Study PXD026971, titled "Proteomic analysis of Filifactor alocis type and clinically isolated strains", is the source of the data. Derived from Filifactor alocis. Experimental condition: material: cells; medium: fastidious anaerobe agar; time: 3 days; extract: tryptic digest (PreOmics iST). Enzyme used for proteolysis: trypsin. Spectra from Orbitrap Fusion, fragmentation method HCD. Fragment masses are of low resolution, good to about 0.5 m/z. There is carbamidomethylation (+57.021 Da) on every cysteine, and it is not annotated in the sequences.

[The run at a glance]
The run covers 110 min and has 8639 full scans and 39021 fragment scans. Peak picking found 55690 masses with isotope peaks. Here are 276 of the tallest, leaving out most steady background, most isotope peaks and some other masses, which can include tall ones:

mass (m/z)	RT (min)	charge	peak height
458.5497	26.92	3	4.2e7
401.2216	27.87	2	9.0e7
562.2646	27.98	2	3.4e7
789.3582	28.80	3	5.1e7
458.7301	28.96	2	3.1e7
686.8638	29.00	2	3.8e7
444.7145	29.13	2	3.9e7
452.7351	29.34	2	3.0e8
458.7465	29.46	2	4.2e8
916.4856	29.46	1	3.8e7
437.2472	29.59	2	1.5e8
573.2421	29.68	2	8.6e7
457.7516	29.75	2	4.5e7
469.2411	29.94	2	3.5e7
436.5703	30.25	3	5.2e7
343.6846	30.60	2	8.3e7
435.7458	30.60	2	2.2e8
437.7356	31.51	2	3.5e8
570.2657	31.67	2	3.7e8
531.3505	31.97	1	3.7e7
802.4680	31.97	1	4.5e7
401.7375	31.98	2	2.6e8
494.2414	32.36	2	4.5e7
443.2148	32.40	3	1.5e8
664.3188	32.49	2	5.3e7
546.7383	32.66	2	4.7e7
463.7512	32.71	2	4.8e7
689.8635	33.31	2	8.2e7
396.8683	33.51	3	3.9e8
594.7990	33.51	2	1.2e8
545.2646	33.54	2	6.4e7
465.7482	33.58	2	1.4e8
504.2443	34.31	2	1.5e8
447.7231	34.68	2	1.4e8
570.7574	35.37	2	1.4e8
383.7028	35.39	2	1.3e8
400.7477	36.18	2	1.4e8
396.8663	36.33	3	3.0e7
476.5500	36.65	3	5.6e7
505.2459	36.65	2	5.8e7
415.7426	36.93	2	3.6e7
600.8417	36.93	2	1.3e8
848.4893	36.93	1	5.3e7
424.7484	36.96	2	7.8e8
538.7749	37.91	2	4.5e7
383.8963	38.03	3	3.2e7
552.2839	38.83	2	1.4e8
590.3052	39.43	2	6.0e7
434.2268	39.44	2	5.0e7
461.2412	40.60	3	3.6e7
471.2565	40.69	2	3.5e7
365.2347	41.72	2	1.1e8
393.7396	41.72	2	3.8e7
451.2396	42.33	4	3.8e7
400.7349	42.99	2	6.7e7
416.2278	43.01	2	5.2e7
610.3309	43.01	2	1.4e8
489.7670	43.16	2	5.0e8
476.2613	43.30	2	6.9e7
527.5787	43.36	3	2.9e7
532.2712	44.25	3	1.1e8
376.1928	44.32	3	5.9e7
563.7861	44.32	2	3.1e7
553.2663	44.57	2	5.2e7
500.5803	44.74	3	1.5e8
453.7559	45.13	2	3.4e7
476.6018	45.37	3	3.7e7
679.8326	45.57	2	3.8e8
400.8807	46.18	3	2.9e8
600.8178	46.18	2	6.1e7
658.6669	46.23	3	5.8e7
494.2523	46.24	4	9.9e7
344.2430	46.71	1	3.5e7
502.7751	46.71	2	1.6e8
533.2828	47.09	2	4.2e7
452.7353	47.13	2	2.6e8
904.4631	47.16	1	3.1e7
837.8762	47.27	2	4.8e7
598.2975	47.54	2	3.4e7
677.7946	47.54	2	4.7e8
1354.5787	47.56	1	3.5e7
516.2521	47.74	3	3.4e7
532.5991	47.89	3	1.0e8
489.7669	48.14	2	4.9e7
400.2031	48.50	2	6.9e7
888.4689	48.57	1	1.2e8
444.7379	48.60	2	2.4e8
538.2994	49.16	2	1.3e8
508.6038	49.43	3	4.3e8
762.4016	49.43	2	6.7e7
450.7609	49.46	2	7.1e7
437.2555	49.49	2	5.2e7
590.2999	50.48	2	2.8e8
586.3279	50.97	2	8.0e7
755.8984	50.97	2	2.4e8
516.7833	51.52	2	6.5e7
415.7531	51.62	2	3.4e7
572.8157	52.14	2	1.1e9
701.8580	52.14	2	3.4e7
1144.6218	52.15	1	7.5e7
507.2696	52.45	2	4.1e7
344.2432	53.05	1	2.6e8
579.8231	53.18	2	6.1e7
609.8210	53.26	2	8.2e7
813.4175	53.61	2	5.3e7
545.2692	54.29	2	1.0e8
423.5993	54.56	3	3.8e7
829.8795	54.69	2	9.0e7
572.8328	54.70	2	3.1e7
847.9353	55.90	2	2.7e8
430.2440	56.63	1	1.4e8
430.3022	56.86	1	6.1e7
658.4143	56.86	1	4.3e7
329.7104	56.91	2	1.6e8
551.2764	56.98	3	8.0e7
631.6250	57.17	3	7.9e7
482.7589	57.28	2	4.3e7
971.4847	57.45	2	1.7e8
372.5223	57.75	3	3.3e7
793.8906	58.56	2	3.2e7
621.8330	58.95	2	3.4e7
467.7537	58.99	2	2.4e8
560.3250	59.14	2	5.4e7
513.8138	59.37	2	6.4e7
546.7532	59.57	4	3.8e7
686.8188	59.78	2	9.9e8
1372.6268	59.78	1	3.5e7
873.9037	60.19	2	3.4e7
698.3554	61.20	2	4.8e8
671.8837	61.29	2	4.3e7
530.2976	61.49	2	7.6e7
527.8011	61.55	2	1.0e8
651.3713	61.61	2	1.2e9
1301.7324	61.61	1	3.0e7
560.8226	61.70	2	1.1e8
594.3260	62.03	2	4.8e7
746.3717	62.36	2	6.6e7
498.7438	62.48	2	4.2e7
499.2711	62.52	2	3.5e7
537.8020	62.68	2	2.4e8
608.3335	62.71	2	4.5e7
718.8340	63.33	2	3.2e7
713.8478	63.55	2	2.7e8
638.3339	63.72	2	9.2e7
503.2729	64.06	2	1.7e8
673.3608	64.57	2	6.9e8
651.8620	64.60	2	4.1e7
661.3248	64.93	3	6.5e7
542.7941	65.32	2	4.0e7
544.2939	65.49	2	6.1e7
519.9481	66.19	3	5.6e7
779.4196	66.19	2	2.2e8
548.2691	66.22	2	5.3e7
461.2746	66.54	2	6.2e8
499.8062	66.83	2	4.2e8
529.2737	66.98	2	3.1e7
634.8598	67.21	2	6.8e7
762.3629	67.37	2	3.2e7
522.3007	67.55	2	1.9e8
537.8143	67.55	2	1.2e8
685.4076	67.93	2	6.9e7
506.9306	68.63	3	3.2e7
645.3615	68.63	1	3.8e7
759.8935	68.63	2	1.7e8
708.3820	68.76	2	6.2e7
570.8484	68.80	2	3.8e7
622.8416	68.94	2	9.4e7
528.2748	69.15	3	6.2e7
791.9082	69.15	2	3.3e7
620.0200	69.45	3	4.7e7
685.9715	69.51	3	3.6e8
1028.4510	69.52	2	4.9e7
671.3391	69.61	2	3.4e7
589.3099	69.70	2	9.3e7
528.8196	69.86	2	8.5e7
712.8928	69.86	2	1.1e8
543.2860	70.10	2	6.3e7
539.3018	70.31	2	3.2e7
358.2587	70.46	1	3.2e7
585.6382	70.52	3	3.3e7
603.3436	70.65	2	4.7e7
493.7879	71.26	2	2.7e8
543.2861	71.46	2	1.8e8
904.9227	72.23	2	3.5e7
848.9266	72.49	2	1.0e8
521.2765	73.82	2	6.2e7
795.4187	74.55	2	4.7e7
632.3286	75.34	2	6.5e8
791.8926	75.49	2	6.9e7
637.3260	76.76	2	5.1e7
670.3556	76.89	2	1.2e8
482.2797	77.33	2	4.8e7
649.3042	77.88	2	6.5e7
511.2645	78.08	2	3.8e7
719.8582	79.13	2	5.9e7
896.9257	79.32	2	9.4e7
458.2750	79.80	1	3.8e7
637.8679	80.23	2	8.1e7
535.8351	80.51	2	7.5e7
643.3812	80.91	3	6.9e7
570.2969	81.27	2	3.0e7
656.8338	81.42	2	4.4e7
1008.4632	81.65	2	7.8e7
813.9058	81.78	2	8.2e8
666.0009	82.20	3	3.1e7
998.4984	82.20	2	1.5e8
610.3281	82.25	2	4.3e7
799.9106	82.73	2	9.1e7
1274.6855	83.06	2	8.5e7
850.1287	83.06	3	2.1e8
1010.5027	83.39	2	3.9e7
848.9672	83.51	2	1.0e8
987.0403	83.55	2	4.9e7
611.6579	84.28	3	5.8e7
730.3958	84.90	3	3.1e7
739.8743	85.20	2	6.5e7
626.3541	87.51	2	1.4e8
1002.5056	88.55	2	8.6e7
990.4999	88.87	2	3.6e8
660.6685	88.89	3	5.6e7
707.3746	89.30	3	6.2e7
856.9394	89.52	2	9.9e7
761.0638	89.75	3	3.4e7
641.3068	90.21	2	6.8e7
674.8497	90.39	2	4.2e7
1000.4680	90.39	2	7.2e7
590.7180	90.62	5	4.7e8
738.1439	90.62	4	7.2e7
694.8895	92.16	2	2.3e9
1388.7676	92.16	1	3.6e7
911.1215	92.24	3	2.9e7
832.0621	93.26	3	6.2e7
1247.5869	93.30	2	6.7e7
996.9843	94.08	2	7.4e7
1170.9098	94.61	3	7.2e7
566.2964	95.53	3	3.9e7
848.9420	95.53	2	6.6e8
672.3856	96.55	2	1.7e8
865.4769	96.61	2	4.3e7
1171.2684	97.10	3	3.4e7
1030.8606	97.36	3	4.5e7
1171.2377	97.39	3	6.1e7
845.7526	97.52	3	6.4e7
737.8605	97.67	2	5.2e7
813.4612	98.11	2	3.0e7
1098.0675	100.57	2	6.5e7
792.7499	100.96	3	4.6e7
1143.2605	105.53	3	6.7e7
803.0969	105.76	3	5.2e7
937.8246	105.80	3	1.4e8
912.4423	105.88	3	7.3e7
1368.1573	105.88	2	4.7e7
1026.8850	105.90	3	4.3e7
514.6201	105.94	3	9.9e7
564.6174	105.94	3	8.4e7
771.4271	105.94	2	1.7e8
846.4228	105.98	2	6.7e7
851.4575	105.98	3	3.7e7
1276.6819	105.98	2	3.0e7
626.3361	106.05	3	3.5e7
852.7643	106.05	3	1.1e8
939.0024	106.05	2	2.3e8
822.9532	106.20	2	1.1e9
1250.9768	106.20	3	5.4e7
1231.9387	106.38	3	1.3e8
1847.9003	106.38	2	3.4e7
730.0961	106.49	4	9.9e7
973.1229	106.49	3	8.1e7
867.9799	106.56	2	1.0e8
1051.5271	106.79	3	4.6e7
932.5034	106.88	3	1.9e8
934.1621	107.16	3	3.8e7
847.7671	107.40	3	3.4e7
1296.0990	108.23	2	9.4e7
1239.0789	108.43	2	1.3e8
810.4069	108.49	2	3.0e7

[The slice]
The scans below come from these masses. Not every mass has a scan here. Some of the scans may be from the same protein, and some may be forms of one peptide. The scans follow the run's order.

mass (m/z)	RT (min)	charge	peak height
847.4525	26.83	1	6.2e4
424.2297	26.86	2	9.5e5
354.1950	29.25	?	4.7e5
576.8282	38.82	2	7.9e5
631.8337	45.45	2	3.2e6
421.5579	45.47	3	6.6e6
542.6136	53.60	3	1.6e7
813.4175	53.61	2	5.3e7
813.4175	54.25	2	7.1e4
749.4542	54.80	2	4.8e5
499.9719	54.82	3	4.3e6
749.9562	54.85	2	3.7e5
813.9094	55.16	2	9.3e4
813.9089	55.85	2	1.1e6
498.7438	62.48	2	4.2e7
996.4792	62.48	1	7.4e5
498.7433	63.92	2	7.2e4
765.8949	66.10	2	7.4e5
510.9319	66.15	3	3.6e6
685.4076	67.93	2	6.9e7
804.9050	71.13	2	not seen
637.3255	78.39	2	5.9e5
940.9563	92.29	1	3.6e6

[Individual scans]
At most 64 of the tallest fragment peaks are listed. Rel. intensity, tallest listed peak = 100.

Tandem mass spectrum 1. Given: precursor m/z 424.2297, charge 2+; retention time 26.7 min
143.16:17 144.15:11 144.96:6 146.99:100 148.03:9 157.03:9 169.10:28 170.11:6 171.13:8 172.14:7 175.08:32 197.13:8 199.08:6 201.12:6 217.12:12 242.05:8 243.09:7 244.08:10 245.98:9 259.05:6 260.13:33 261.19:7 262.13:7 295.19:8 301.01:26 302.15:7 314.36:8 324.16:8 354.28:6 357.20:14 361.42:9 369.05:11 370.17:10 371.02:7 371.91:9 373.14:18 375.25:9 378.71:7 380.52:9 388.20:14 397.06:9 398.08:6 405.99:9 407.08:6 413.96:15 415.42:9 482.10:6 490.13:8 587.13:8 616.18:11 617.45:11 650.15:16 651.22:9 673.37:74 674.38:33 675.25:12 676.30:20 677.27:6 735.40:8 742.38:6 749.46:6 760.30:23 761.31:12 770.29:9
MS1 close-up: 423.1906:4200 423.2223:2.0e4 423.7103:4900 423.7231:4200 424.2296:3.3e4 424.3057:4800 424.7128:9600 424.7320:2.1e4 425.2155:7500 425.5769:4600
Matched peaks: 260.13 y2 +LK; 373.14 y3 +L; 616.18 y5 +NE; 673.37 y6 +G; 760.30 y7 +S; 175.08 b2 +SS; 242.05 y2-H2O; 742.38 y7-H2O; 157.03 b2-H2O; 146.99 y1 or a2; 415.42 parent-H2O^2; 674.38 y6 isotope; 761.31 y7 isotope
Peptide: SSGNELLK
P(correct): 85%

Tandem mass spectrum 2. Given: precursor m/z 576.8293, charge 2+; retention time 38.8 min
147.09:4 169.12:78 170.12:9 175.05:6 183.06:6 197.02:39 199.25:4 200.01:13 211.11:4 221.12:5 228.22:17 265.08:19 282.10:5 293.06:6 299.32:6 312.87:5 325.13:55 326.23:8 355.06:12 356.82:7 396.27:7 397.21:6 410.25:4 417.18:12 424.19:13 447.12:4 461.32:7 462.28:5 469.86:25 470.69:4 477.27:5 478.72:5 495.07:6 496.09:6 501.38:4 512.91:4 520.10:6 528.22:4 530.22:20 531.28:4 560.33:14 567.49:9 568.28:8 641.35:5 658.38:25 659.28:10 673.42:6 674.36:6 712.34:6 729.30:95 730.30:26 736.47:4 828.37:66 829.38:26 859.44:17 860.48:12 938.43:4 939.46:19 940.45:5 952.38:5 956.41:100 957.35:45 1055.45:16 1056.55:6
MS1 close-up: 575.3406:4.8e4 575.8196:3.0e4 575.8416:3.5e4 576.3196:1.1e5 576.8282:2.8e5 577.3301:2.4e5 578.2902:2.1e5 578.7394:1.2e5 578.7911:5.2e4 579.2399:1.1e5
Matched peaks: 175.05 y1 +R; 417.18 y3 +NQ; 530.22 y4 +L; 658.38 y5 +Q; 729.30 y6 +A; 828.37 y7 +V; 956.41 y8 +Q; 478.72 y8^2; 1055.45 y9 +V; 528.22 y9^2; 197.02 b2 +PV; 325.13 b3 +Q; 424.19 b4 +V; 495.07 b5 +A; 736.47 b7 +QL; 641.35 y5-NH3; 712.34 y6-NH3; 938.43 y8-H2O; 939.46 y8-NH3; 477.27 b5-H2O; 169.12 a2; 396.27 a4; 531.28 y4 isotope; 659.28 y5 isotope; 730.30 y6 isotope; 829.38 y7 isotope; 940.45 y8-NH3 isotope; 957.35 y8 isotope; 1056.55 y9 isotope
Peptide: PVQVAQLNQR
P(correct): 99%

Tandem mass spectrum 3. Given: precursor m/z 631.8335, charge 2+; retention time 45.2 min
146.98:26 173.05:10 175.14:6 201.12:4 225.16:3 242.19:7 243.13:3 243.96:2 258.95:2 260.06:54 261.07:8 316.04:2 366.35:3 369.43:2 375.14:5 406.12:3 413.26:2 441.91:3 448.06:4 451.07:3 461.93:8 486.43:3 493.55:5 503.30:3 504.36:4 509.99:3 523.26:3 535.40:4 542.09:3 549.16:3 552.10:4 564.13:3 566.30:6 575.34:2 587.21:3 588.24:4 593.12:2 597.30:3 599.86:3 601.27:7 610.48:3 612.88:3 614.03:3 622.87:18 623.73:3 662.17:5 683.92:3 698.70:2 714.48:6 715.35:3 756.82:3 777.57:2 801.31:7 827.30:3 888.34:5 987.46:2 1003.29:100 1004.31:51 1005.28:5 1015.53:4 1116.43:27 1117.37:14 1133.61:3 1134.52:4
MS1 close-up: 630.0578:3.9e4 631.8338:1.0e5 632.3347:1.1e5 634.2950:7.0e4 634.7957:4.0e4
Matched peaks: 146.98 y1 +K; 260.06 y2 +L; 375.14 y3 +D; 549.16 y5 +SS; 662.17 y6 +I; 588.24 y10^2; 201.12 b2 +SL; 601.27 b5 +ERD; 801.31 b7 +IS; 888.34 b8 +S; 1003.29 b9 +D; 1116.43 b10 +L; 173.05 a2; 622.87 parent-H2O^2; 1004.31 b9 isotope; 1117.37 b10 isotope
Peptide: SLERDISSDLK
P(correct): 99%

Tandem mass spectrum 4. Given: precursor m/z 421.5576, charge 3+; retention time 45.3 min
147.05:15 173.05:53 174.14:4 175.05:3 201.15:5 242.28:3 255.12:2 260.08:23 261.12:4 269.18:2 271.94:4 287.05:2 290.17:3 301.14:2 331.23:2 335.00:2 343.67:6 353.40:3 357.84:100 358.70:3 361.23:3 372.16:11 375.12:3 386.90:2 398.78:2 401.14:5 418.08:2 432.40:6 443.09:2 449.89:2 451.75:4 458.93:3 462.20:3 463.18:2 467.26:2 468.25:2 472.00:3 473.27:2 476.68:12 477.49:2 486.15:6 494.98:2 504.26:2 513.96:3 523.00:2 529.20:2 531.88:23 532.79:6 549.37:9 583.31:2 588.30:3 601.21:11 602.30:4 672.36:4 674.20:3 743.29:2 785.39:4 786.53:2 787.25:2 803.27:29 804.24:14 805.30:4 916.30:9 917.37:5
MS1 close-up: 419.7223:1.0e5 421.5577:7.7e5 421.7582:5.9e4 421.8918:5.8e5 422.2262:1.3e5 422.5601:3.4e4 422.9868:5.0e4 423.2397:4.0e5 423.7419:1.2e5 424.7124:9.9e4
Same neutral mass as scan 3, in a different charge state and at about the same time. Recurring here: scan 3's b2, b5, y1, y2, y3, y5 and y10^2.
Matched peaks: 147.05 y1 +K; 260.08 y2 +L; 375.12 y3 +D; 462.20 y4 +S; 549.37 y5 +S; 531.88 y9^2; 588.30 y10^2 +L; 201.15 b2 +SL; 486.15 b4 +ER; 601.21 b5 +D; 301.14 b5^2; 357.84 b6^2 +I; 401.14 b7^2 +S; 916.30 y8-NH3; 173.05 a2; 602.30 b5 isotope; 917.37 y8-NH3 isotope
Peptide: SLERDISSDLK
P(correct): 99%

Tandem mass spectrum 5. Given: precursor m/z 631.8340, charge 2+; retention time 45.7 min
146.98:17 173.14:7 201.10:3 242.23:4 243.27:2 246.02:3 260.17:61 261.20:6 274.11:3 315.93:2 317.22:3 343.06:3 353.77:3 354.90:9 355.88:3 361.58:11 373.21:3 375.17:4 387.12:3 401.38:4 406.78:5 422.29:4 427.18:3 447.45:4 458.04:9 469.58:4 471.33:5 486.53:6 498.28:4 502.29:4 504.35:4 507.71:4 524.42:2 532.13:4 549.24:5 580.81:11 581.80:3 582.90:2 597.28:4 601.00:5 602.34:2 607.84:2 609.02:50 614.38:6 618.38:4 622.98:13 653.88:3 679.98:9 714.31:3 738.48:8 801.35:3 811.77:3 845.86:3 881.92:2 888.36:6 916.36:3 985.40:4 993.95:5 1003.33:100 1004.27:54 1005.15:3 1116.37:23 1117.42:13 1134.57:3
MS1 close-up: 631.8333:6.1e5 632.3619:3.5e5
The same precursor as scan 3 and at about the same time. Recurring here: scan 3's b7, b8, b9, b10, y1, y2, y3 and y5.
Matched peaks: 146.98 y1 +K; 260.17 y2 +L; 375.17 y3 +D; 549.24 y5 +SS; 201.10 b2 +SL; 714.31 b6; 801.35 b7 +S; 888.36 b8 +S; 1003.33 b9 +D; 1116.37 b10 +L; 916.36 y8-NH3; 985.40 b9-H2O; 173.14 a2; 458.04 a4 or y8-H2O^2; 622.98 parent-H2O^2; 1004.27 b9 isotope; 1117.42 b10 isotope
Peptide: SLERDISSDLK
P(correct): 99%

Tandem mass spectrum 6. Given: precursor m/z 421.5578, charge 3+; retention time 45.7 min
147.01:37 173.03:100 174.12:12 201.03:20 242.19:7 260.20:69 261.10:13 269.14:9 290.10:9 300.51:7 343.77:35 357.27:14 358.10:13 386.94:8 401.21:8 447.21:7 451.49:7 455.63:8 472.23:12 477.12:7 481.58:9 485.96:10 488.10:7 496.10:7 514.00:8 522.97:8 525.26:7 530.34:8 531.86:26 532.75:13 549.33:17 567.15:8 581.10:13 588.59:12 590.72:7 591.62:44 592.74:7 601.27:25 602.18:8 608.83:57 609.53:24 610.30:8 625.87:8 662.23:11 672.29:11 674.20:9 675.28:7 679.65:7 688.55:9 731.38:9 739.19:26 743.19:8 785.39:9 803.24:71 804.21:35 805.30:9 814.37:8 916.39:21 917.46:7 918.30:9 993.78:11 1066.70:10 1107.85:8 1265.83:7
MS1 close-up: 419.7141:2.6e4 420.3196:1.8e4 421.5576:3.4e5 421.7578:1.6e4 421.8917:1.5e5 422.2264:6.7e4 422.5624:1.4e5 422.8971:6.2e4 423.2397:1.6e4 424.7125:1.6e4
The same precursor as scan 4 and at about the same time. The peaks in common include that scan's b2, b5, b7^2, y1, y2, y5, y9^2 and y10^2.
Matched peaks: 147.01 y1 +K; 260.20 y2 +L; 549.33 y5 +SSD; 662.23 y6 +I; 531.86 y9^2 +ERD; 588.59 y10^2 +L; 201.03 b2 +SL; 601.27 b5 +ERD; 401.21 b7^2 +IS; 242.19 y2-H2O; 916.39 y8-NH3; 522.97 y9-H2O^2; 173.03 a2; 602.18 b5 isotope; 917.46 y8-NH3 isotope
Peptide: SLERDISSDLK
P(correct): 99%

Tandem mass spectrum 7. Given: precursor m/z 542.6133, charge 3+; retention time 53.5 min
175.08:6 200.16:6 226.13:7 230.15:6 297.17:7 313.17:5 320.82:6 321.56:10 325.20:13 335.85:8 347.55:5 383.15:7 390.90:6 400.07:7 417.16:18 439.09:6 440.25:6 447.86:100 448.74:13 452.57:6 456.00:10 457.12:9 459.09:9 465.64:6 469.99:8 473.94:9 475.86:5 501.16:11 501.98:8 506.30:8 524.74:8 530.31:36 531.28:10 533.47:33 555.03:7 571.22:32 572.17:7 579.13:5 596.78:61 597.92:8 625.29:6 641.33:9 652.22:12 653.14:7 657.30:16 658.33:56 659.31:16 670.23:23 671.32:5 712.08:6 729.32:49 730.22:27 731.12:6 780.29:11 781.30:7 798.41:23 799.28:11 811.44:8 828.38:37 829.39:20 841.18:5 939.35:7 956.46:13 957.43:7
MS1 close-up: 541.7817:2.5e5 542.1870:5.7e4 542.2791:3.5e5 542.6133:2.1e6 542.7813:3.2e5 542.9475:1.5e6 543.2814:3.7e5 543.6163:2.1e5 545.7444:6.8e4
Relative to scan 2, this peptide measures about 473.17 Da heavier. Shared peaks include that scan's y1, y3, y4, y5, y6, y7 and y8. Moved by the same mass: scan 2's b2 to 670.23 (b6 here), b3 to 798.41 (b7 here).
Matched peaks: 175.08 y1 +R; 417.16 y3 +NQ; 530.31 y4 +L; 658.33 y5 +Q; 729.32 y6 +A; 828.38 y7 +V; 956.46 y8 +Q; 230.15 b2 +QT; 571.22 b5 +EDP; 670.23 b6 +V; 335.85 b6^2; 798.41 b7 +Q; 641.33 y5-NH3; 625.29 y11-H2O^2; 652.22 b6-H2O; 780.29 b7-H2O; 440.25 b8-H2O^2; 531.28 y4 isotope; 572.17 b5 isotope; 659.31 y5 isotope; 671.32 b6 isotope; 730.22 y6 isotope; 799.28 b7 isotope; 829.39 y7 isotope; 957.43 y8 isotope
Peptide: QTEDPVQVAQLNQR
P(correct): 99%

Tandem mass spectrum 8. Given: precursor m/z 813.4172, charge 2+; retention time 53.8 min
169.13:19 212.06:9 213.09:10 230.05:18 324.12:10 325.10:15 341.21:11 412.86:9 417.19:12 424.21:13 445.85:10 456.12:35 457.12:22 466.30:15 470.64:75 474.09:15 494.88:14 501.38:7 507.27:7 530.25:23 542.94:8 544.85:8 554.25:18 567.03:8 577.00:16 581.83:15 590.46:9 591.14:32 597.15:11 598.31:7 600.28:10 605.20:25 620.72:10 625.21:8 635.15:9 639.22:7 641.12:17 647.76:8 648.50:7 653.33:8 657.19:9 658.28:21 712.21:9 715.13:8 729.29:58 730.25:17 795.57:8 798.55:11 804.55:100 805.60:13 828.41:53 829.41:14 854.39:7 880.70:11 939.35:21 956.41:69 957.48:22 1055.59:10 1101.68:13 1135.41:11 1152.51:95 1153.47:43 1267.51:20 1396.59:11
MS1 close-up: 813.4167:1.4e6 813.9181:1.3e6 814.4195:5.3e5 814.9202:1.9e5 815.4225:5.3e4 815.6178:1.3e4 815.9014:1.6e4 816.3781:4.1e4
Same neutral mass as scan 7, at another charge and at about the same time. The peaks in common include scan 7's b2, y3, y4, y5, y6, y7 and y8.
Matched peaks: 417.19 y3 +NQR; 530.25 y4 +L; 658.28 y5 +Q; 729.29 y6 +A; 828.41 y7 +V; 956.41 y8 +Q; 1055.59 y9 +V; 1152.51 y10 +P; 577.00 y10^2; 1267.51 y11 +D; 1396.59 y12 +E; 230.05 b2 +QT; 474.09 b4 +ED; 712.21 y6-NH3; 625.21 y11-H2O^2; 212.06 b2-H2O; 213.09 b2-NH3; 456.12 b4-H2O; 554.25 b5-NH3; 653.33 b6-NH3; 804.55 parent-H2O^2; 730.25 y6 isotope; 829.41 y7 isotope; 957.48 y8 isotope; 1153.47 y10 isotope
Peptide: QTEDPVQVAQLNQR
P(correct): 99%

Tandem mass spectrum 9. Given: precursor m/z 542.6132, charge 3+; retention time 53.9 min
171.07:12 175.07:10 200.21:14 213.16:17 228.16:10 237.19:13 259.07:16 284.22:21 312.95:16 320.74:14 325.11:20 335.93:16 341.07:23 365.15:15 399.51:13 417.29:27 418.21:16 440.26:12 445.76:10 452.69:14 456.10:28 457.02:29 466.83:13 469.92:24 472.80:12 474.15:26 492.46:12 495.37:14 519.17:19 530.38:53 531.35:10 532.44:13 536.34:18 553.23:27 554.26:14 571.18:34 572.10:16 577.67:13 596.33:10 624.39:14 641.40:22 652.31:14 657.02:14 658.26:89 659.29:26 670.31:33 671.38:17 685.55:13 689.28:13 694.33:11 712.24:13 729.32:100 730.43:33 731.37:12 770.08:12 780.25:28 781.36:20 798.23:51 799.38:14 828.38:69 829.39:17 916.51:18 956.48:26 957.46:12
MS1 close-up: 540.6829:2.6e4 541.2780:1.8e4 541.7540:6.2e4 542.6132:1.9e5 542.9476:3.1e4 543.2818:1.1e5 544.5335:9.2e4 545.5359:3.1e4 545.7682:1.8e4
Same precursor as scan 7 and at about the same time. Recurring here: that scan's b7, y1, y3, y4, y5, y6, y7 and y8.
Matched peaks: 175.07 y1 +R; 417.29 y3 +NQ; 530.38 y4 +L; 658.26 y5 +Q; 729.32 y6 +A; 828.38 y7 +V; 956.48 y8 +Q; 474.15 b4; 571.18 b5 +P; 670.31 b6 +V; 798.23 b7 +Q; 341.07 b3-H2O; 456.10 b4-H2O; 531.35 y4 isotope; 572.10 b5 isotope; 659.29 y5 isotope; 671.38 b6 isotope; 730.43 y6 isotope; 799.38 b7 isotope; 829.39 y7 isotope; 957.46 y8 isotope
Peptide: QTEDPVQVAQLNQR
P(correct): 99%

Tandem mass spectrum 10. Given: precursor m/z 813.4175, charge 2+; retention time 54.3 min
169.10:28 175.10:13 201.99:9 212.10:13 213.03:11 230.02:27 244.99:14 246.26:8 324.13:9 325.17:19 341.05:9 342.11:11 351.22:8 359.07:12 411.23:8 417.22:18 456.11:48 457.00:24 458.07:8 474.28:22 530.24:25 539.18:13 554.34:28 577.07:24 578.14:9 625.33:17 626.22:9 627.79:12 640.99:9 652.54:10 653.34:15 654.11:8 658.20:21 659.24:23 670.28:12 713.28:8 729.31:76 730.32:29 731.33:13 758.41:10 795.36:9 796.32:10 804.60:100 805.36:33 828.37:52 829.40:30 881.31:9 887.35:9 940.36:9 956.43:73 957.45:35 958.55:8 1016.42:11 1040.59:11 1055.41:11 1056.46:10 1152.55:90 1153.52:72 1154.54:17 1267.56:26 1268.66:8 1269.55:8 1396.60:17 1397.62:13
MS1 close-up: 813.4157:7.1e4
The same precursor as scan 8 and at about the same time. The peaks in common include scan 8's y5, y6, y7, y8, y9, y10, y11 and y12.
Matched peaks: 175.10 y1 +R; 417.22 y3 +NQ; 530.24 y4 +L; 658.20 y5 +Q; 729.31 y6 +A; 828.37 y7 +V; 956.43 y8 +Q; 1055.41 y9 +V; 1152.55 y10 +P; 1267.56 y11 +D; 1396.60 y12 +E; 230.02 b2 +QT; 359.07 b3 +E; 670.28 b6 +DPV; 212.10 b2-H2O; 341.05 b3-H2O; 342.11 b3-NH3; 456.11 b4-H2O; 201.99 a2; 940.36 a9; 804.60 parent-H2O^2; 730.32 y6 isotope; 829.40 y7 isotope; 957.45 y8 isotope; 1153.52 y10 isotope; 1268.66 y11 isotope; 1397.62 y12 isotope
Peptide: QTEDPVQVAQLNQR
P(correct): 99%

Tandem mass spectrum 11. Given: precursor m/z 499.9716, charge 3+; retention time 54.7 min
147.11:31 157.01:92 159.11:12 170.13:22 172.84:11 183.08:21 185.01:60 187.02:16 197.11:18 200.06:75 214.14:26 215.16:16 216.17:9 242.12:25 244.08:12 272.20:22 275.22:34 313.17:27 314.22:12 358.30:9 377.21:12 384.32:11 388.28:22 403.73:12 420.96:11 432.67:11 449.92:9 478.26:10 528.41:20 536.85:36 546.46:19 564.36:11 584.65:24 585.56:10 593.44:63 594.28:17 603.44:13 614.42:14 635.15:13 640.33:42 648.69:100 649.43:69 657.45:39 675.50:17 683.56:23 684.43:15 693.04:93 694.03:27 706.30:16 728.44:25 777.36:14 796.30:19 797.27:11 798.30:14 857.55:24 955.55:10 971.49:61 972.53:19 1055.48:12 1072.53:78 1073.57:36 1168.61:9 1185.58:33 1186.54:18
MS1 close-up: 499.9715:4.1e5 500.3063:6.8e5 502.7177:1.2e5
Matched peaks: 147.11 y1 +K; 275.22 y2 +K; 388.28 y3 +L; 614.42 y5 +IL; 728.44 y6 +N; 857.55 y7 +E; 971.49 y8 +N; 1072.53 y9 +T; 536.85 y9^2; 358.30 y9^3; 1185.58 y10 +L; 593.44 y10^2; 657.45 y11^2 +Q; 693.04 y12^2 +A; 185.01 b2 +IA; 313.17 b3 +Q; 603.44 b11-H2O^2; 157.01 a2; 972.53 y8 isotope; 1073.57 y9 isotope; 1186.54 y10 isotope
Peptide: IAQLTNENILLKK
P(correct): 99%

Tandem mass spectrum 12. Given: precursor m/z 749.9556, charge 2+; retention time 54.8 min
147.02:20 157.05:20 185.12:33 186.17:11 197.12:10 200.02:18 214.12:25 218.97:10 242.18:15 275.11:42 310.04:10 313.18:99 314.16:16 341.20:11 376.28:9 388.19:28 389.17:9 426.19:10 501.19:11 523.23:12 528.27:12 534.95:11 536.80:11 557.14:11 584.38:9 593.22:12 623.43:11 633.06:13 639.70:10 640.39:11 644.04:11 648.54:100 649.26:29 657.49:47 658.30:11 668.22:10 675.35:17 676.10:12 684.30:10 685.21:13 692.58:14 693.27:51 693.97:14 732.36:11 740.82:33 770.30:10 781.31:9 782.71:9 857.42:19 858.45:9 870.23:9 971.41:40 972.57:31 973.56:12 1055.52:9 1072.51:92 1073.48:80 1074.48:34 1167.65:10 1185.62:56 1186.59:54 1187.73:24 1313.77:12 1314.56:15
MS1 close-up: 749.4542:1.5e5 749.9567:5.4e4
Matched peaks: 147.02 y1 +K; 275.11 y2 +K; 388.19 y3 +L; 501.19 y4 +L; 857.42 y7 +ENI; 971.41 y8 +N; 1072.51 y9 +T; 536.80 y9^2; 1185.62 y10 +L; 593.22 y10^2; 1313.77 y11 +Q; 657.49 y11^2; 693.27 y12^2 +A; 185.12 b2 +IA; 313.18 b3 +Q; 426.19 b4 +L; 770.30 b7 +TNE; 1055.52 y9-NH3; 1167.65 y10-H2O; 157.05 a2; 740.82 parent-H2O^2; 389.17 y3 isotope; 858.45 y7 isotope; 972.57 y8 isotope
Peptide: IAQLTNENILLKK isolated at M+1
P(correct): 99%

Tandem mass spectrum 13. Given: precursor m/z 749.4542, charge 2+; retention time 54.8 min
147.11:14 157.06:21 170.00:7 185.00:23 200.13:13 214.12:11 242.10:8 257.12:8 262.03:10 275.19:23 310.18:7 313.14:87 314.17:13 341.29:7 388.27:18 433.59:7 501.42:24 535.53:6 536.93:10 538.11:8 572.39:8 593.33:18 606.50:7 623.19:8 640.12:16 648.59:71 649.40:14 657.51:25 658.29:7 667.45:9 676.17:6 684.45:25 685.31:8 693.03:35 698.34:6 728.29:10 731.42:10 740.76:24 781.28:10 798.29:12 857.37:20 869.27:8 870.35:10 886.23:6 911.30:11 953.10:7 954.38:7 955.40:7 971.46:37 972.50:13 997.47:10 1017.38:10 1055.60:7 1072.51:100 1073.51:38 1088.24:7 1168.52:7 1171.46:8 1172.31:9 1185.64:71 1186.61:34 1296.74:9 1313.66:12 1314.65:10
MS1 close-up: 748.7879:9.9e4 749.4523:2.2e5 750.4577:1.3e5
The same neutral mass as scan 11, at another charge and at about the same time. Recurring here: that scan's y7, y8, y9, y9^2, y10, y10^2, y11^2 and y12^2.
Matched peaks: 147.11 y1 +K; 275.19 y2 +K; 388.27 y3 +L; 501.42 y4 +L; 728.29 y6 +NI; 857.37 y7 +E; 971.46 y8 +N; 1072.51 y9 +T; 536.93 y9^2; 1185.64 y10 +L; 593.33 y10^2; 1313.66 y11 +Q; 657.51 y11^2; 693.03 y12^2 +A; 185.00 b2 +IA; 313.14 b3 +Q; 997.47 b9; 257.12 y2-H2O; 954.38 y8-NH3; 1055.60 y9-NH3; 1168.52 y10-NH3; 1296.74 y11-NH3; 648.59 y11-H2O^2; 623.19 b6-H2O; 157.06 a2; 972.50 y8 isotope; 1073.51 y9 isotope; 1186.61 y10 isotope; 1314.65 y11 isotope
Peptide: IAQLTNENILLKK
P(correct): 99%

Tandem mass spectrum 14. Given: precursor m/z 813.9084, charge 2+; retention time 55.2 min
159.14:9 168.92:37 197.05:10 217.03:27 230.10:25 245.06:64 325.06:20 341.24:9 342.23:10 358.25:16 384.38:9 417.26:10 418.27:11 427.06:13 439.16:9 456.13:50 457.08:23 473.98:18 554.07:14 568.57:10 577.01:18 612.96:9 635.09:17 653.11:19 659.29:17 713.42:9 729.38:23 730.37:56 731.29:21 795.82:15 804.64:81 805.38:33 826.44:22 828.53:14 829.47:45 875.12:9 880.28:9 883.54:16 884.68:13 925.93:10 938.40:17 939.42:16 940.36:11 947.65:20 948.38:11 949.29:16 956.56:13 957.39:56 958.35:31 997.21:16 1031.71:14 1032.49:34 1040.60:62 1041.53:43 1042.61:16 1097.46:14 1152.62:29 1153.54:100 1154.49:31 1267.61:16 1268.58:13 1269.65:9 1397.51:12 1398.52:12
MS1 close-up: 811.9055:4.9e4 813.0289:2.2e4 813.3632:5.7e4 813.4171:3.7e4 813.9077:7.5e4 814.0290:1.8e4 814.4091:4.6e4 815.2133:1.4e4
Matched peaks: 417.26 y3 +NQR; 659.29 y5 +Q(deam)L; 730.37 y6 +A; 829.47 y7 +V; 957.39 y8 +Q; 1153.54 y10 +PV; 635.09 y11^2 +D; 1397.51 y12 +E; 230.10 b2 +QT; 473.98 b4 +ED; 1097.46 b10; 341.24 b3-H2O; 342.23 b3-NH3; 456.13 b4-H2O; 554.07 b5-NH3; 653.11 b6-NH3; 880.28 b8-NH3; 804.64 parent-H2O^2; 731.29 y6 isotope; 958.35 y8 isotope; 1154.49 y10 isotope; 1398.52 y12 isotope
Peptide: QTEDPVQVAQ(deam)LNQR
P(correct): 40%
Alternative assignments: QTEDPVQVAQLNQ(deam)R, 35%; QTEDPVQVAQLN(deam)QR, 15%
Same sequence; the site is what is uncertain.

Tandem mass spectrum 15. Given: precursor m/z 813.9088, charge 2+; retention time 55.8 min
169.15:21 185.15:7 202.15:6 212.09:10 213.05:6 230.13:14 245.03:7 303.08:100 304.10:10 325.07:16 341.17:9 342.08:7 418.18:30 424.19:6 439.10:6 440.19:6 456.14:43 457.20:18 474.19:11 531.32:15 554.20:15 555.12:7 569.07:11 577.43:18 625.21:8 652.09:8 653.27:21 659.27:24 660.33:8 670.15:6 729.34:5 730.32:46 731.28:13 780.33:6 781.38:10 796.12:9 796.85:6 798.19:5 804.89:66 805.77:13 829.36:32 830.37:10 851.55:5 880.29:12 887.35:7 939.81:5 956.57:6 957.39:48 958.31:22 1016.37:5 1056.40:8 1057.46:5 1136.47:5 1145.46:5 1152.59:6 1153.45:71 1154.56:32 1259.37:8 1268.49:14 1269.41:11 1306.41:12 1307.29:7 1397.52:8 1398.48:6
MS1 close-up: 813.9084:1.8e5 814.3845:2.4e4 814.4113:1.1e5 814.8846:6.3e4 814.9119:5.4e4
Compared with scan 8, this peptide measures about 0.98 Da heavier. The peaks in common include that scan's b2, b4 and y10^2.
Matched peaks: 303.08 y2 +QR; 418.18 y3 +N(deam); 531.32 y4 +L; 659.27 y5 +Q; 730.32 y6 +A; 829.36 y7 +V; 957.39 y8 +Q; 1056.40 y9 +V; 1153.45 y10 +P; 577.43 y10^2; 1268.49 y11 +D; 1397.52 y12 +E; 230.13 b2 +QT; 474.19 b4 +ED; 670.15 b6 +PV; 798.19 b7 +Q; 1136.47 y10-NH3; 212.09 b2-H2O; 341.17 b3-H2O; 456.14 b4-H2O; 554.20 b5-NH3; 652.09 b6-H2O; 653.27 b6-NH3; 780.33 b7-H2O; 781.38 b7-NH3; 880.29 b8-NH3; 1306.41 b12-H2O; 202.15 a2; 804.89 parent-H2O^2; 555.12 b5-NH3 isotope; 660.33 y5 isotope; 731.28 y6 isotope; 830.37 y7 isotope; 958.31 y8 isotope; 1057.46 y9 isotope; 1154.56 y10 isotope; 1269.41 y11 isotope; 1307.29 b12-H2O isotope; 1398.48 y12 isotope
Peptide: QTEDPVQVAQLN(deam)QR
P(correct): 85%
Alternative assignments: QTEDPVQVAQLNQ(deam)R, 15%
Same sequence; the site is what is uncertain.

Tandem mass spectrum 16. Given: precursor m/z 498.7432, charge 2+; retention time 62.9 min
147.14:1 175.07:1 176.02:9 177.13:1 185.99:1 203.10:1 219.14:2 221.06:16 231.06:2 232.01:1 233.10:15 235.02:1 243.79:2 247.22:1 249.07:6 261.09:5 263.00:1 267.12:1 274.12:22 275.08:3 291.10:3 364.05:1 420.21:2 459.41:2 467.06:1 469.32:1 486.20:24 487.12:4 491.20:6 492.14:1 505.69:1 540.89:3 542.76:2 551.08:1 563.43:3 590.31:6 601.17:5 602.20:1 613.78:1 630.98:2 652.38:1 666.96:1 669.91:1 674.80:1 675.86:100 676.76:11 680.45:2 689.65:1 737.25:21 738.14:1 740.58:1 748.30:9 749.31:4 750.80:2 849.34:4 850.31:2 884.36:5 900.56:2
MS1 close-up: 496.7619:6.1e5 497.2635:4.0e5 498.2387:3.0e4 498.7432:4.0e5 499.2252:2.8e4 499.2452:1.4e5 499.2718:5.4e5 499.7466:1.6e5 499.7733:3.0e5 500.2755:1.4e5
Matched peaks: 274.12 y2 +VR; 486.20 y4 +PD; 601.17 y5 +D; 748.30 y6 +F; 849.34 y7 +T; 249.07 b2 +FT; 231.06 b2-H2O; 590.31 b5-H2O; 221.06 a2; 487.12 y4 isotope; 602.20 y5 isotope; 749.31 y6 isotope; 850.31 y7 isotope
Peptide: FTFDPDVR
P(correct): 99%

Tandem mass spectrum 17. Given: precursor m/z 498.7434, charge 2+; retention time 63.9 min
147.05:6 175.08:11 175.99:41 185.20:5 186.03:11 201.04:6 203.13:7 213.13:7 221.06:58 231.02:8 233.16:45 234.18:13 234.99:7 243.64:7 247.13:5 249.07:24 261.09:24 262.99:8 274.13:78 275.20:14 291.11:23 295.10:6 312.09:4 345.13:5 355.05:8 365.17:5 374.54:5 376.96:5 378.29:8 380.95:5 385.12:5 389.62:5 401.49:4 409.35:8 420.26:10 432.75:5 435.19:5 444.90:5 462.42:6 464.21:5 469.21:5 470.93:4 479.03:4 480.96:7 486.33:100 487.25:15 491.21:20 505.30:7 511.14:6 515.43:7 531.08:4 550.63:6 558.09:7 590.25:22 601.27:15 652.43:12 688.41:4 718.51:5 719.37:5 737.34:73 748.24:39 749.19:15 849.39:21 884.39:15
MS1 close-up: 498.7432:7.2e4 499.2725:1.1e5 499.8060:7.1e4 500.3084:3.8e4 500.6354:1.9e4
Same precursor as scan 16. The peaks in common include scan 16's b2, y2, y4, y5, y6 and y7.
Matched peaks: 175.08 y1 +R; 274.13 y2 +V; 486.33 y4 +PD; 243.64 y4^2; 601.27 y5 +D; 748.24 y6 +F; 849.39 y7 +T; 249.07 b2 +FT; 511.14 b4 +FD; 469.21 y4-NH3; 231.02 b2-H2O; 378.29 b3-H2O; 590.25 b5-H2O; 221.06 a2; 487.25 y4 isotope; 749.19 y6 isotope
Peptide: FTFDPDVR
P(correct): 99%

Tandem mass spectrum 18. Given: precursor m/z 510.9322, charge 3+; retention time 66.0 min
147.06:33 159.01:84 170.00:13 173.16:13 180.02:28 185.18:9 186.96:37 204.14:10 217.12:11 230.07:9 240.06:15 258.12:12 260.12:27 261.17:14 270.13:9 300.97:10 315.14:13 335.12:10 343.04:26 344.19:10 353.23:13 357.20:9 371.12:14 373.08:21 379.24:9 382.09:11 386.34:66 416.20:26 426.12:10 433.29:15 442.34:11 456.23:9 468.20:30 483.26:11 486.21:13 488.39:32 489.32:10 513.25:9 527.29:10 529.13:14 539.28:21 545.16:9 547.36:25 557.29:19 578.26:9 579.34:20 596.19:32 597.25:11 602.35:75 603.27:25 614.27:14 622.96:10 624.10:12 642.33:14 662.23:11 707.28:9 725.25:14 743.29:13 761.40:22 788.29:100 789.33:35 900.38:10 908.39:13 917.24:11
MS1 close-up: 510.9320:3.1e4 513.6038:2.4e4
Matched peaks: 147.06 y1 +K; 260.12 y2 +I; 488.39 y4 +DI; 602.35 y5 +N; 788.29 y6 +W; 258.12 b2 +EK; 371.12 b3 +L; 486.21 b4 +D; 557.29 b5 +A; 614.27 b6 +G; 743.29 b7 +E; 240.06 b2-H2O; 539.28 b5-H2O; 725.25 b7-H2O; 230.07 a2; 468.20 b4-H2O or y12^3; 159.01 imm(W); 489.32 y4 isotope; 603.27 y5 isotope; 789.33 y6 isotope
Peptide: EKLDAGEWNDIIK
P(correct): 99%

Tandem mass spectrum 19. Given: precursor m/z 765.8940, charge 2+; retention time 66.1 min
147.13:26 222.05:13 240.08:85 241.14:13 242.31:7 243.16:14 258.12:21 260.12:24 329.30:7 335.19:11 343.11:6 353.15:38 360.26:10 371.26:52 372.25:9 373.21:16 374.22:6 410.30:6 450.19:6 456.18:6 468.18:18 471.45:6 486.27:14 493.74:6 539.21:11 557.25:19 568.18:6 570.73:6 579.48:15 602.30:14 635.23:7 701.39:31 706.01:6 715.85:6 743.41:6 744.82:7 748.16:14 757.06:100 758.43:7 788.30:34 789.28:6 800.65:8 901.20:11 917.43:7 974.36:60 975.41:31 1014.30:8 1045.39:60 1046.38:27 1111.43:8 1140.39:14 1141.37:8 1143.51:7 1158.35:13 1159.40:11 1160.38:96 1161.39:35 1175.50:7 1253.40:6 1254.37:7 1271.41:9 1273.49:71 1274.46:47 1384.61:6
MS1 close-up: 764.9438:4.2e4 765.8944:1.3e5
Same neutral mass as scan 18, at another charge and at about the same time. Recurring here: that scan's b3, b4, b5, b7, y1, y2, y5 and y6.
Matched peaks: 147.13 y1 +K; 260.12 y2 +I; 373.21 y3 +I; 602.30 y5 +ND; 788.30 y6 +W; 917.43 y7 +E; 974.36 y8 +G; 1045.39 y9 +A; 1160.38 y10 +D; 1273.49 y11 +L; 701.39 y12^2 +K; 258.12 b2 +EK; 371.26 b3 +L; 486.27 b4 +D; 557.25 b5 +A; 743.41 b7 +GE; 1158.35 b10 +WND; 1271.41 b11 +I; 243.16 y2-NH3; 450.19 y7-H2O^2; 1143.51 y10-NH3; 240.08 b2-H2O; 353.15 b3-H2O; 468.18 b4-H2O; 539.21 b5-H2O; 1140.39 b10-H2O; 1253.40 b11-H2O; 1254.37 b11-NH3; 343.11 a3; 757.06 parent-H2O^2; 372.25 b3 isotope; 789.28 y6 isotope; 975.41 y8 isotope; 1046.38 y9 isotope; 1159.40 b10 isotope; 1161.39 y10 isotope; 1274.46 y11 isotope
Peptide: EKLDAGEWNDIIK
P(correct): 99%

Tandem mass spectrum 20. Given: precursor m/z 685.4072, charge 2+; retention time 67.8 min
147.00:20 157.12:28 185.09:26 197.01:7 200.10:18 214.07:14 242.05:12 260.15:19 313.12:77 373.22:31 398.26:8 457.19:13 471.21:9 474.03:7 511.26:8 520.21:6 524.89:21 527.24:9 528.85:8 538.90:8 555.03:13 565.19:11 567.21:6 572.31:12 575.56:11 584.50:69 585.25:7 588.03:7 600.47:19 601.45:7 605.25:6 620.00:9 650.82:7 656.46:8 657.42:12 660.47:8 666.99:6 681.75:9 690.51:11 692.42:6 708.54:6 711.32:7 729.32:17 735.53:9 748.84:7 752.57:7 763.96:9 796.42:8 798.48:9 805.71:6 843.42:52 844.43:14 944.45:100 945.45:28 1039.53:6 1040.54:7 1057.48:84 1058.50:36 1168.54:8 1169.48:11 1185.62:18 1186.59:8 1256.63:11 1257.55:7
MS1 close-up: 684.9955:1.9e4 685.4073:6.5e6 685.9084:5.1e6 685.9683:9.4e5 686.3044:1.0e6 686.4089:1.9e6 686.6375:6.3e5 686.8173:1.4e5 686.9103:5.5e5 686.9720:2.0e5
Compared with scan 11, this peptide measures about 128.09 Da lighter. Recurring here: that scan's b2, b3 and y1. Moved by the same mass: scan 11's y3 to 260.15 (y2 here), y6 to 600.47 (y5 here), y7 to 729.32 (y6 here), y8 to 843.42 (y7 here), y9 to 944.45 (y8 here).
Matched peaks: 147.00 y1 +K; 260.15 y2 +L; 373.22 y3 +L; 600.47 y5 +NI; 729.32 y6 +E; 843.42 y7 +N; 944.45 y8 +T; 1057.48 y9 +L; 1185.62 y10 +Q; 1256.63 y11 +A; 185.09 b2 +IA; 313.12 b3 +Q; 527.24 b5 +LT; 242.05 y2-H2O; 711.32 y6-H2O; 1039.53 y9-H2O; 1040.54 y9-NH3; 520.21 y9-H2O^2; 1168.54 y10-NH3; 584.50 y10-H2O^2; 620.00 y11-H2O^2; 157.12 a2; 398.26 a4; 601.45 y5 isotope; 844.43 y7 isotope; 945.45 y8 isotope; 1058.50 y9 isotope; 1186.59 y10 isotope; 1257.55 y11 isotope
Peptide: IAQLTNENILLK
P(correct): 99%

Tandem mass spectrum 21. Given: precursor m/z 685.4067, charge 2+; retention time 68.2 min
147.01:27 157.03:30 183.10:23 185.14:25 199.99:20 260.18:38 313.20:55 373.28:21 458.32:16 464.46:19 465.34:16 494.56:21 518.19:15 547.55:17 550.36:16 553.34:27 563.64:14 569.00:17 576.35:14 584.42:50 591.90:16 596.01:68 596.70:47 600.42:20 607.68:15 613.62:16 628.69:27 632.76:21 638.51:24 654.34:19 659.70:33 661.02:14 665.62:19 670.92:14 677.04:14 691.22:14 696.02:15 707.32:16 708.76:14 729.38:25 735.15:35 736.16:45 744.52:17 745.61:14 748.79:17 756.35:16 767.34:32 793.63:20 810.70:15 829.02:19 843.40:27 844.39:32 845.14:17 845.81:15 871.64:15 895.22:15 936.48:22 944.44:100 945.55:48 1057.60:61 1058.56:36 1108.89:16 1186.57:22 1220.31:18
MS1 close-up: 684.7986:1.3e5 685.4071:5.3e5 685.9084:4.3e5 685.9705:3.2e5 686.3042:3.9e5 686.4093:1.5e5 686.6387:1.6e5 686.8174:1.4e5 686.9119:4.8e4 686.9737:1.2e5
Same precursor as scan 20 and at about the same time. Recurring here: scan 20's y1, y2, y3, y5, y6, y7, y8 and y9.
Matched peaks: 147.01 y1 +K; 260.18 y2 +L; 373.28 y3 +L; 600.42 y5 +NI; 729.38 y6 +E; 843.40 y7 +N; 944.44 y8 +T; 1057.60 y9 +L; 185.14 b2 +IA; 313.20 b3 +Q; 157.03 a2; 945.55 y8 isotope; 1058.56 y9 isotope
Peptide: IAQLTNENILLK
P(correct): 99%

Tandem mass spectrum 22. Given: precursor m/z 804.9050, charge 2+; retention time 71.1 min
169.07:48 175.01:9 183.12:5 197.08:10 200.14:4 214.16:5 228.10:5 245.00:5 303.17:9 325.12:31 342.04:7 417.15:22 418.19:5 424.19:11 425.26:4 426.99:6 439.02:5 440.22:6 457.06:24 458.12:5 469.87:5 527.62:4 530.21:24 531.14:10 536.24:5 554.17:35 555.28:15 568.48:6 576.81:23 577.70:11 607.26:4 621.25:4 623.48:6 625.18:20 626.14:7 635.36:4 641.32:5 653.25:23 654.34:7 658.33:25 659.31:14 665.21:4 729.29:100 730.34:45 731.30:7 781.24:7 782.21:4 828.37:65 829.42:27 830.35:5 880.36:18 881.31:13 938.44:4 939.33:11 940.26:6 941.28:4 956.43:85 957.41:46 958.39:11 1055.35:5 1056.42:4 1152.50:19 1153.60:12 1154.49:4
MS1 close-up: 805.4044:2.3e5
Against scan 9, the neutral mass is about 17.02 Da lighter. The peaks in common include that scan's y1, y3, y4, y5, y6, y7 and y8. Shifted by that mass: that scan's b4 to 457.06, b5 to 554.17, b6 to 653.25, b7 to 781.24.
Matched peaks: 175.01 y1 +R; 303.17 y2 +Q; 417.15 y3 +N; 530.21 y4 +L; 658.33 y5 +Q; 729.29 y6 +A; 828.37 y7 +V; 956.43 y8 +Q; 1152.50 y10 +PV; 576.81 y10^2; 342.04 b3 +(pyro)-QTE; 457.06 b4 +D; 554.17 b5 +P; 653.25 b6 +V; 781.24 b7 +Q; 880.36 b8 +V; 641.32 y5-NH3; 938.44 y8-H2O; 939.33 y8-NH3; 325.12 b3-NH3; 439.02 b4-H2O; 536.24 b5-H2O; 625.18 a6; 418.19 y3 isotope; 458.12 b4 isotope; 531.14 y4 isotope; 555.28 b5 isotope; 654.34 b6 isotope; 659.31 y5 isotope; 730.34 y6 isotope; 782.21 b7 isotope; 829.42 y7 isotope; 881.31 b8 isotope; 940.26 y8-NH3 isotope; 957.41 y8 isotope; 1153.60 y10 isotope
Peptide: (pyro)-QTEDPVQVAQLNQR
P(correct): 99%

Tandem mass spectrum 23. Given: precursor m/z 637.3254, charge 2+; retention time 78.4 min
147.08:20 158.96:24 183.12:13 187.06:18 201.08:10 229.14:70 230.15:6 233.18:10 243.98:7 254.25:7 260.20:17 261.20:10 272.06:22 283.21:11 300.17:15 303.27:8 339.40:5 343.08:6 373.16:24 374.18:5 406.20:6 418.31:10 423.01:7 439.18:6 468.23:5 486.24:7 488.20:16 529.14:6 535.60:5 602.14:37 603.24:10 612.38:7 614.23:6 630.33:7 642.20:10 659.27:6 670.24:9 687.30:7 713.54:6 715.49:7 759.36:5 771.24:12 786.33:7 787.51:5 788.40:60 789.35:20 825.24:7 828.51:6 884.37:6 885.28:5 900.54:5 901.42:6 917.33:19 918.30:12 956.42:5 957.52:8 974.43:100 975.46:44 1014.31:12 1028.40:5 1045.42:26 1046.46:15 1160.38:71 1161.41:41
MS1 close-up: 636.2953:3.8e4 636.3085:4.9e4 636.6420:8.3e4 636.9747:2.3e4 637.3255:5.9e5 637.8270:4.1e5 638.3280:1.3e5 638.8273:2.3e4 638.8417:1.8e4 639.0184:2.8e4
Compared with scan 19, this peptide measures about 257.14 Da lighter. Shared peaks include scan 19's y2, y3, y5, y6, y7, y8, y9 and y10. Shifted by that mass: scan 19's b4 to 229.14 (b2 here), b5 to 300.17 (b3 here), b7 to 486.24 (b5 here), b10 to 901.42 (b8 here), b11 to 1014.31 (b9 here).
Matched peaks: 147.08 y1 +K; 260.20 y2 +I; 373.16 y3 +I; 488.20 y4 +D; 602.14 y5 +N; 788.40 y6 +W; 917.33 y7 +E; 974.43 y8 +G; 1045.42 y9 +A; 1160.38 y10 +D; 229.14 b2 +LD; 300.17 b3 +A; 486.24 b5 +GE; 786.33 b7 +WN; 901.42 b8 +D; 1014.31 b9 +I; 771.24 y6-NH3; 956.42 y8-H2O; 957.52 y8-NH3; 1028.40 y9-NH3; 468.23 b5-H2O; 884.37 b8-NH3; 201.08 a2; 272.06 a3; 158.96 imm(W); 374.18 y3 isotope; 603.24 y5 isotope; 789.35 y6 isotope; 918.30 y7 isotope; 975.46 y8 isotope; 1046.46 y9 isotope; 1161.41 y10 isotope
Peptide: LDAGEWNDIIK
P(correct): 99%

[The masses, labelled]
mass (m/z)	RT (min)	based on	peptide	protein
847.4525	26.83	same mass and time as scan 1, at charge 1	SSGNELLK	Copper amine oxidase-like N-terminal domain-containing protein (D6GTQ0)
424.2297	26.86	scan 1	SSGNELLK	Copper amine oxidase-like N-terminal domain-containing protein (D6GTQ0)
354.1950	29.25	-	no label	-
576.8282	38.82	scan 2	PVQVAQLNQR	Copper amine oxidase-like N-terminal domain-containing protein (D6GTQ0)
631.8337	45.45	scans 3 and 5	SLERDISSDLK	Copper amine oxidase-like N-terminal domain-containing protein (D6GTQ0)
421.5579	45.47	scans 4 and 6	SLERDISSDLK	Copper amine oxidase-like N-terminal domain-containing protein (D6GTQ0)
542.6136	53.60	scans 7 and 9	QTEDPVQVAQLNQR	Copper amine oxidase-like N-terminal domain-containing protein (D6GTQ0)
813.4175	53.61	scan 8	QTEDPVQVAQLNQR	Copper amine oxidase-like N-terminal domain-containing protein (D6GTQ0)
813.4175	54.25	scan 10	QTEDPVQVAQLNQR	Copper amine oxidase-like N-terminal domain-containing protein (D6GTQ0)
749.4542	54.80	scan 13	IAQLTNENILLKK	Copper amine oxidase-like N-terminal domain-containing protein (D6GTQ0)
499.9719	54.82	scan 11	IAQLTNENILLKK	Copper amine oxidase-like N-terminal domain-containing protein (D6GTQ0)
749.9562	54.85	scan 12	IAQLTNENILLKK isolated at M+1	Copper amine oxidase-like N-terminal domain-containing protein (D6GTQ0)
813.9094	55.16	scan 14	QTEDPVQVAQ(deam)LNQR (site uncertain)	Copper amine oxidase-like N-terminal domain-containing protein (D6GTQ0)
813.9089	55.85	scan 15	QTEDPVQVAQLN(deam)QR (site uncertain)	Copper amine oxidase-like N-terminal domain-containing protein (D6GTQ0)
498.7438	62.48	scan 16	FTFDPDVR	Copper amine oxidase-like N-terminal domain-containing protein (D6GTQ0)
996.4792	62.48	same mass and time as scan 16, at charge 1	FTFDPDVR	Copper amine oxidase-like N-terminal domain-containing protein (D6GTQ0)
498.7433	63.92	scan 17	FTFDPDVR	Copper amine oxidase-like N-terminal domain-containing protein (D6GTQ0)
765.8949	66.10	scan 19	EKLDAGEWNDIIK	Copper amine oxidase-like N-terminal domain-containing protein (D6GTQ0)
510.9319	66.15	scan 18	EKLDAGEWNDIIK	Copper amine oxidase-like N-terminal domain-containing protein (D6GTQ0)
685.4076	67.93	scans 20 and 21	IAQLTNENILLK	Copper amine oxidase-like N-terminal domain-containing protein (D6GTQ0)
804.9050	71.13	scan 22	(pyro)-QTEDPVQVAQLNQR	Copper amine oxidase-like N-terminal domain-containing protein (D6GTQ0)
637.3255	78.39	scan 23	LDAGEWNDIIK	Copper amine oxidase-like N-terminal domain-containing protein (D6GTQ0)
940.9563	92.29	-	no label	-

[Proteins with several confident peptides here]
- Scans 1, 2, 3, 4, 5, 6, 7, 8, 9, 10, 11, 12, 13, 14, 15, 16, 17, 18, 19, 20, 21, 22 and 23: 9 peptides of Copper amine oxidase-like N-terminal domain-containing protein (HMPREF0389_01489, D6GTQ0). These scans cover residues 92-118, 143-150, 159-169, 182-189 and 203-215 of its 287 residues.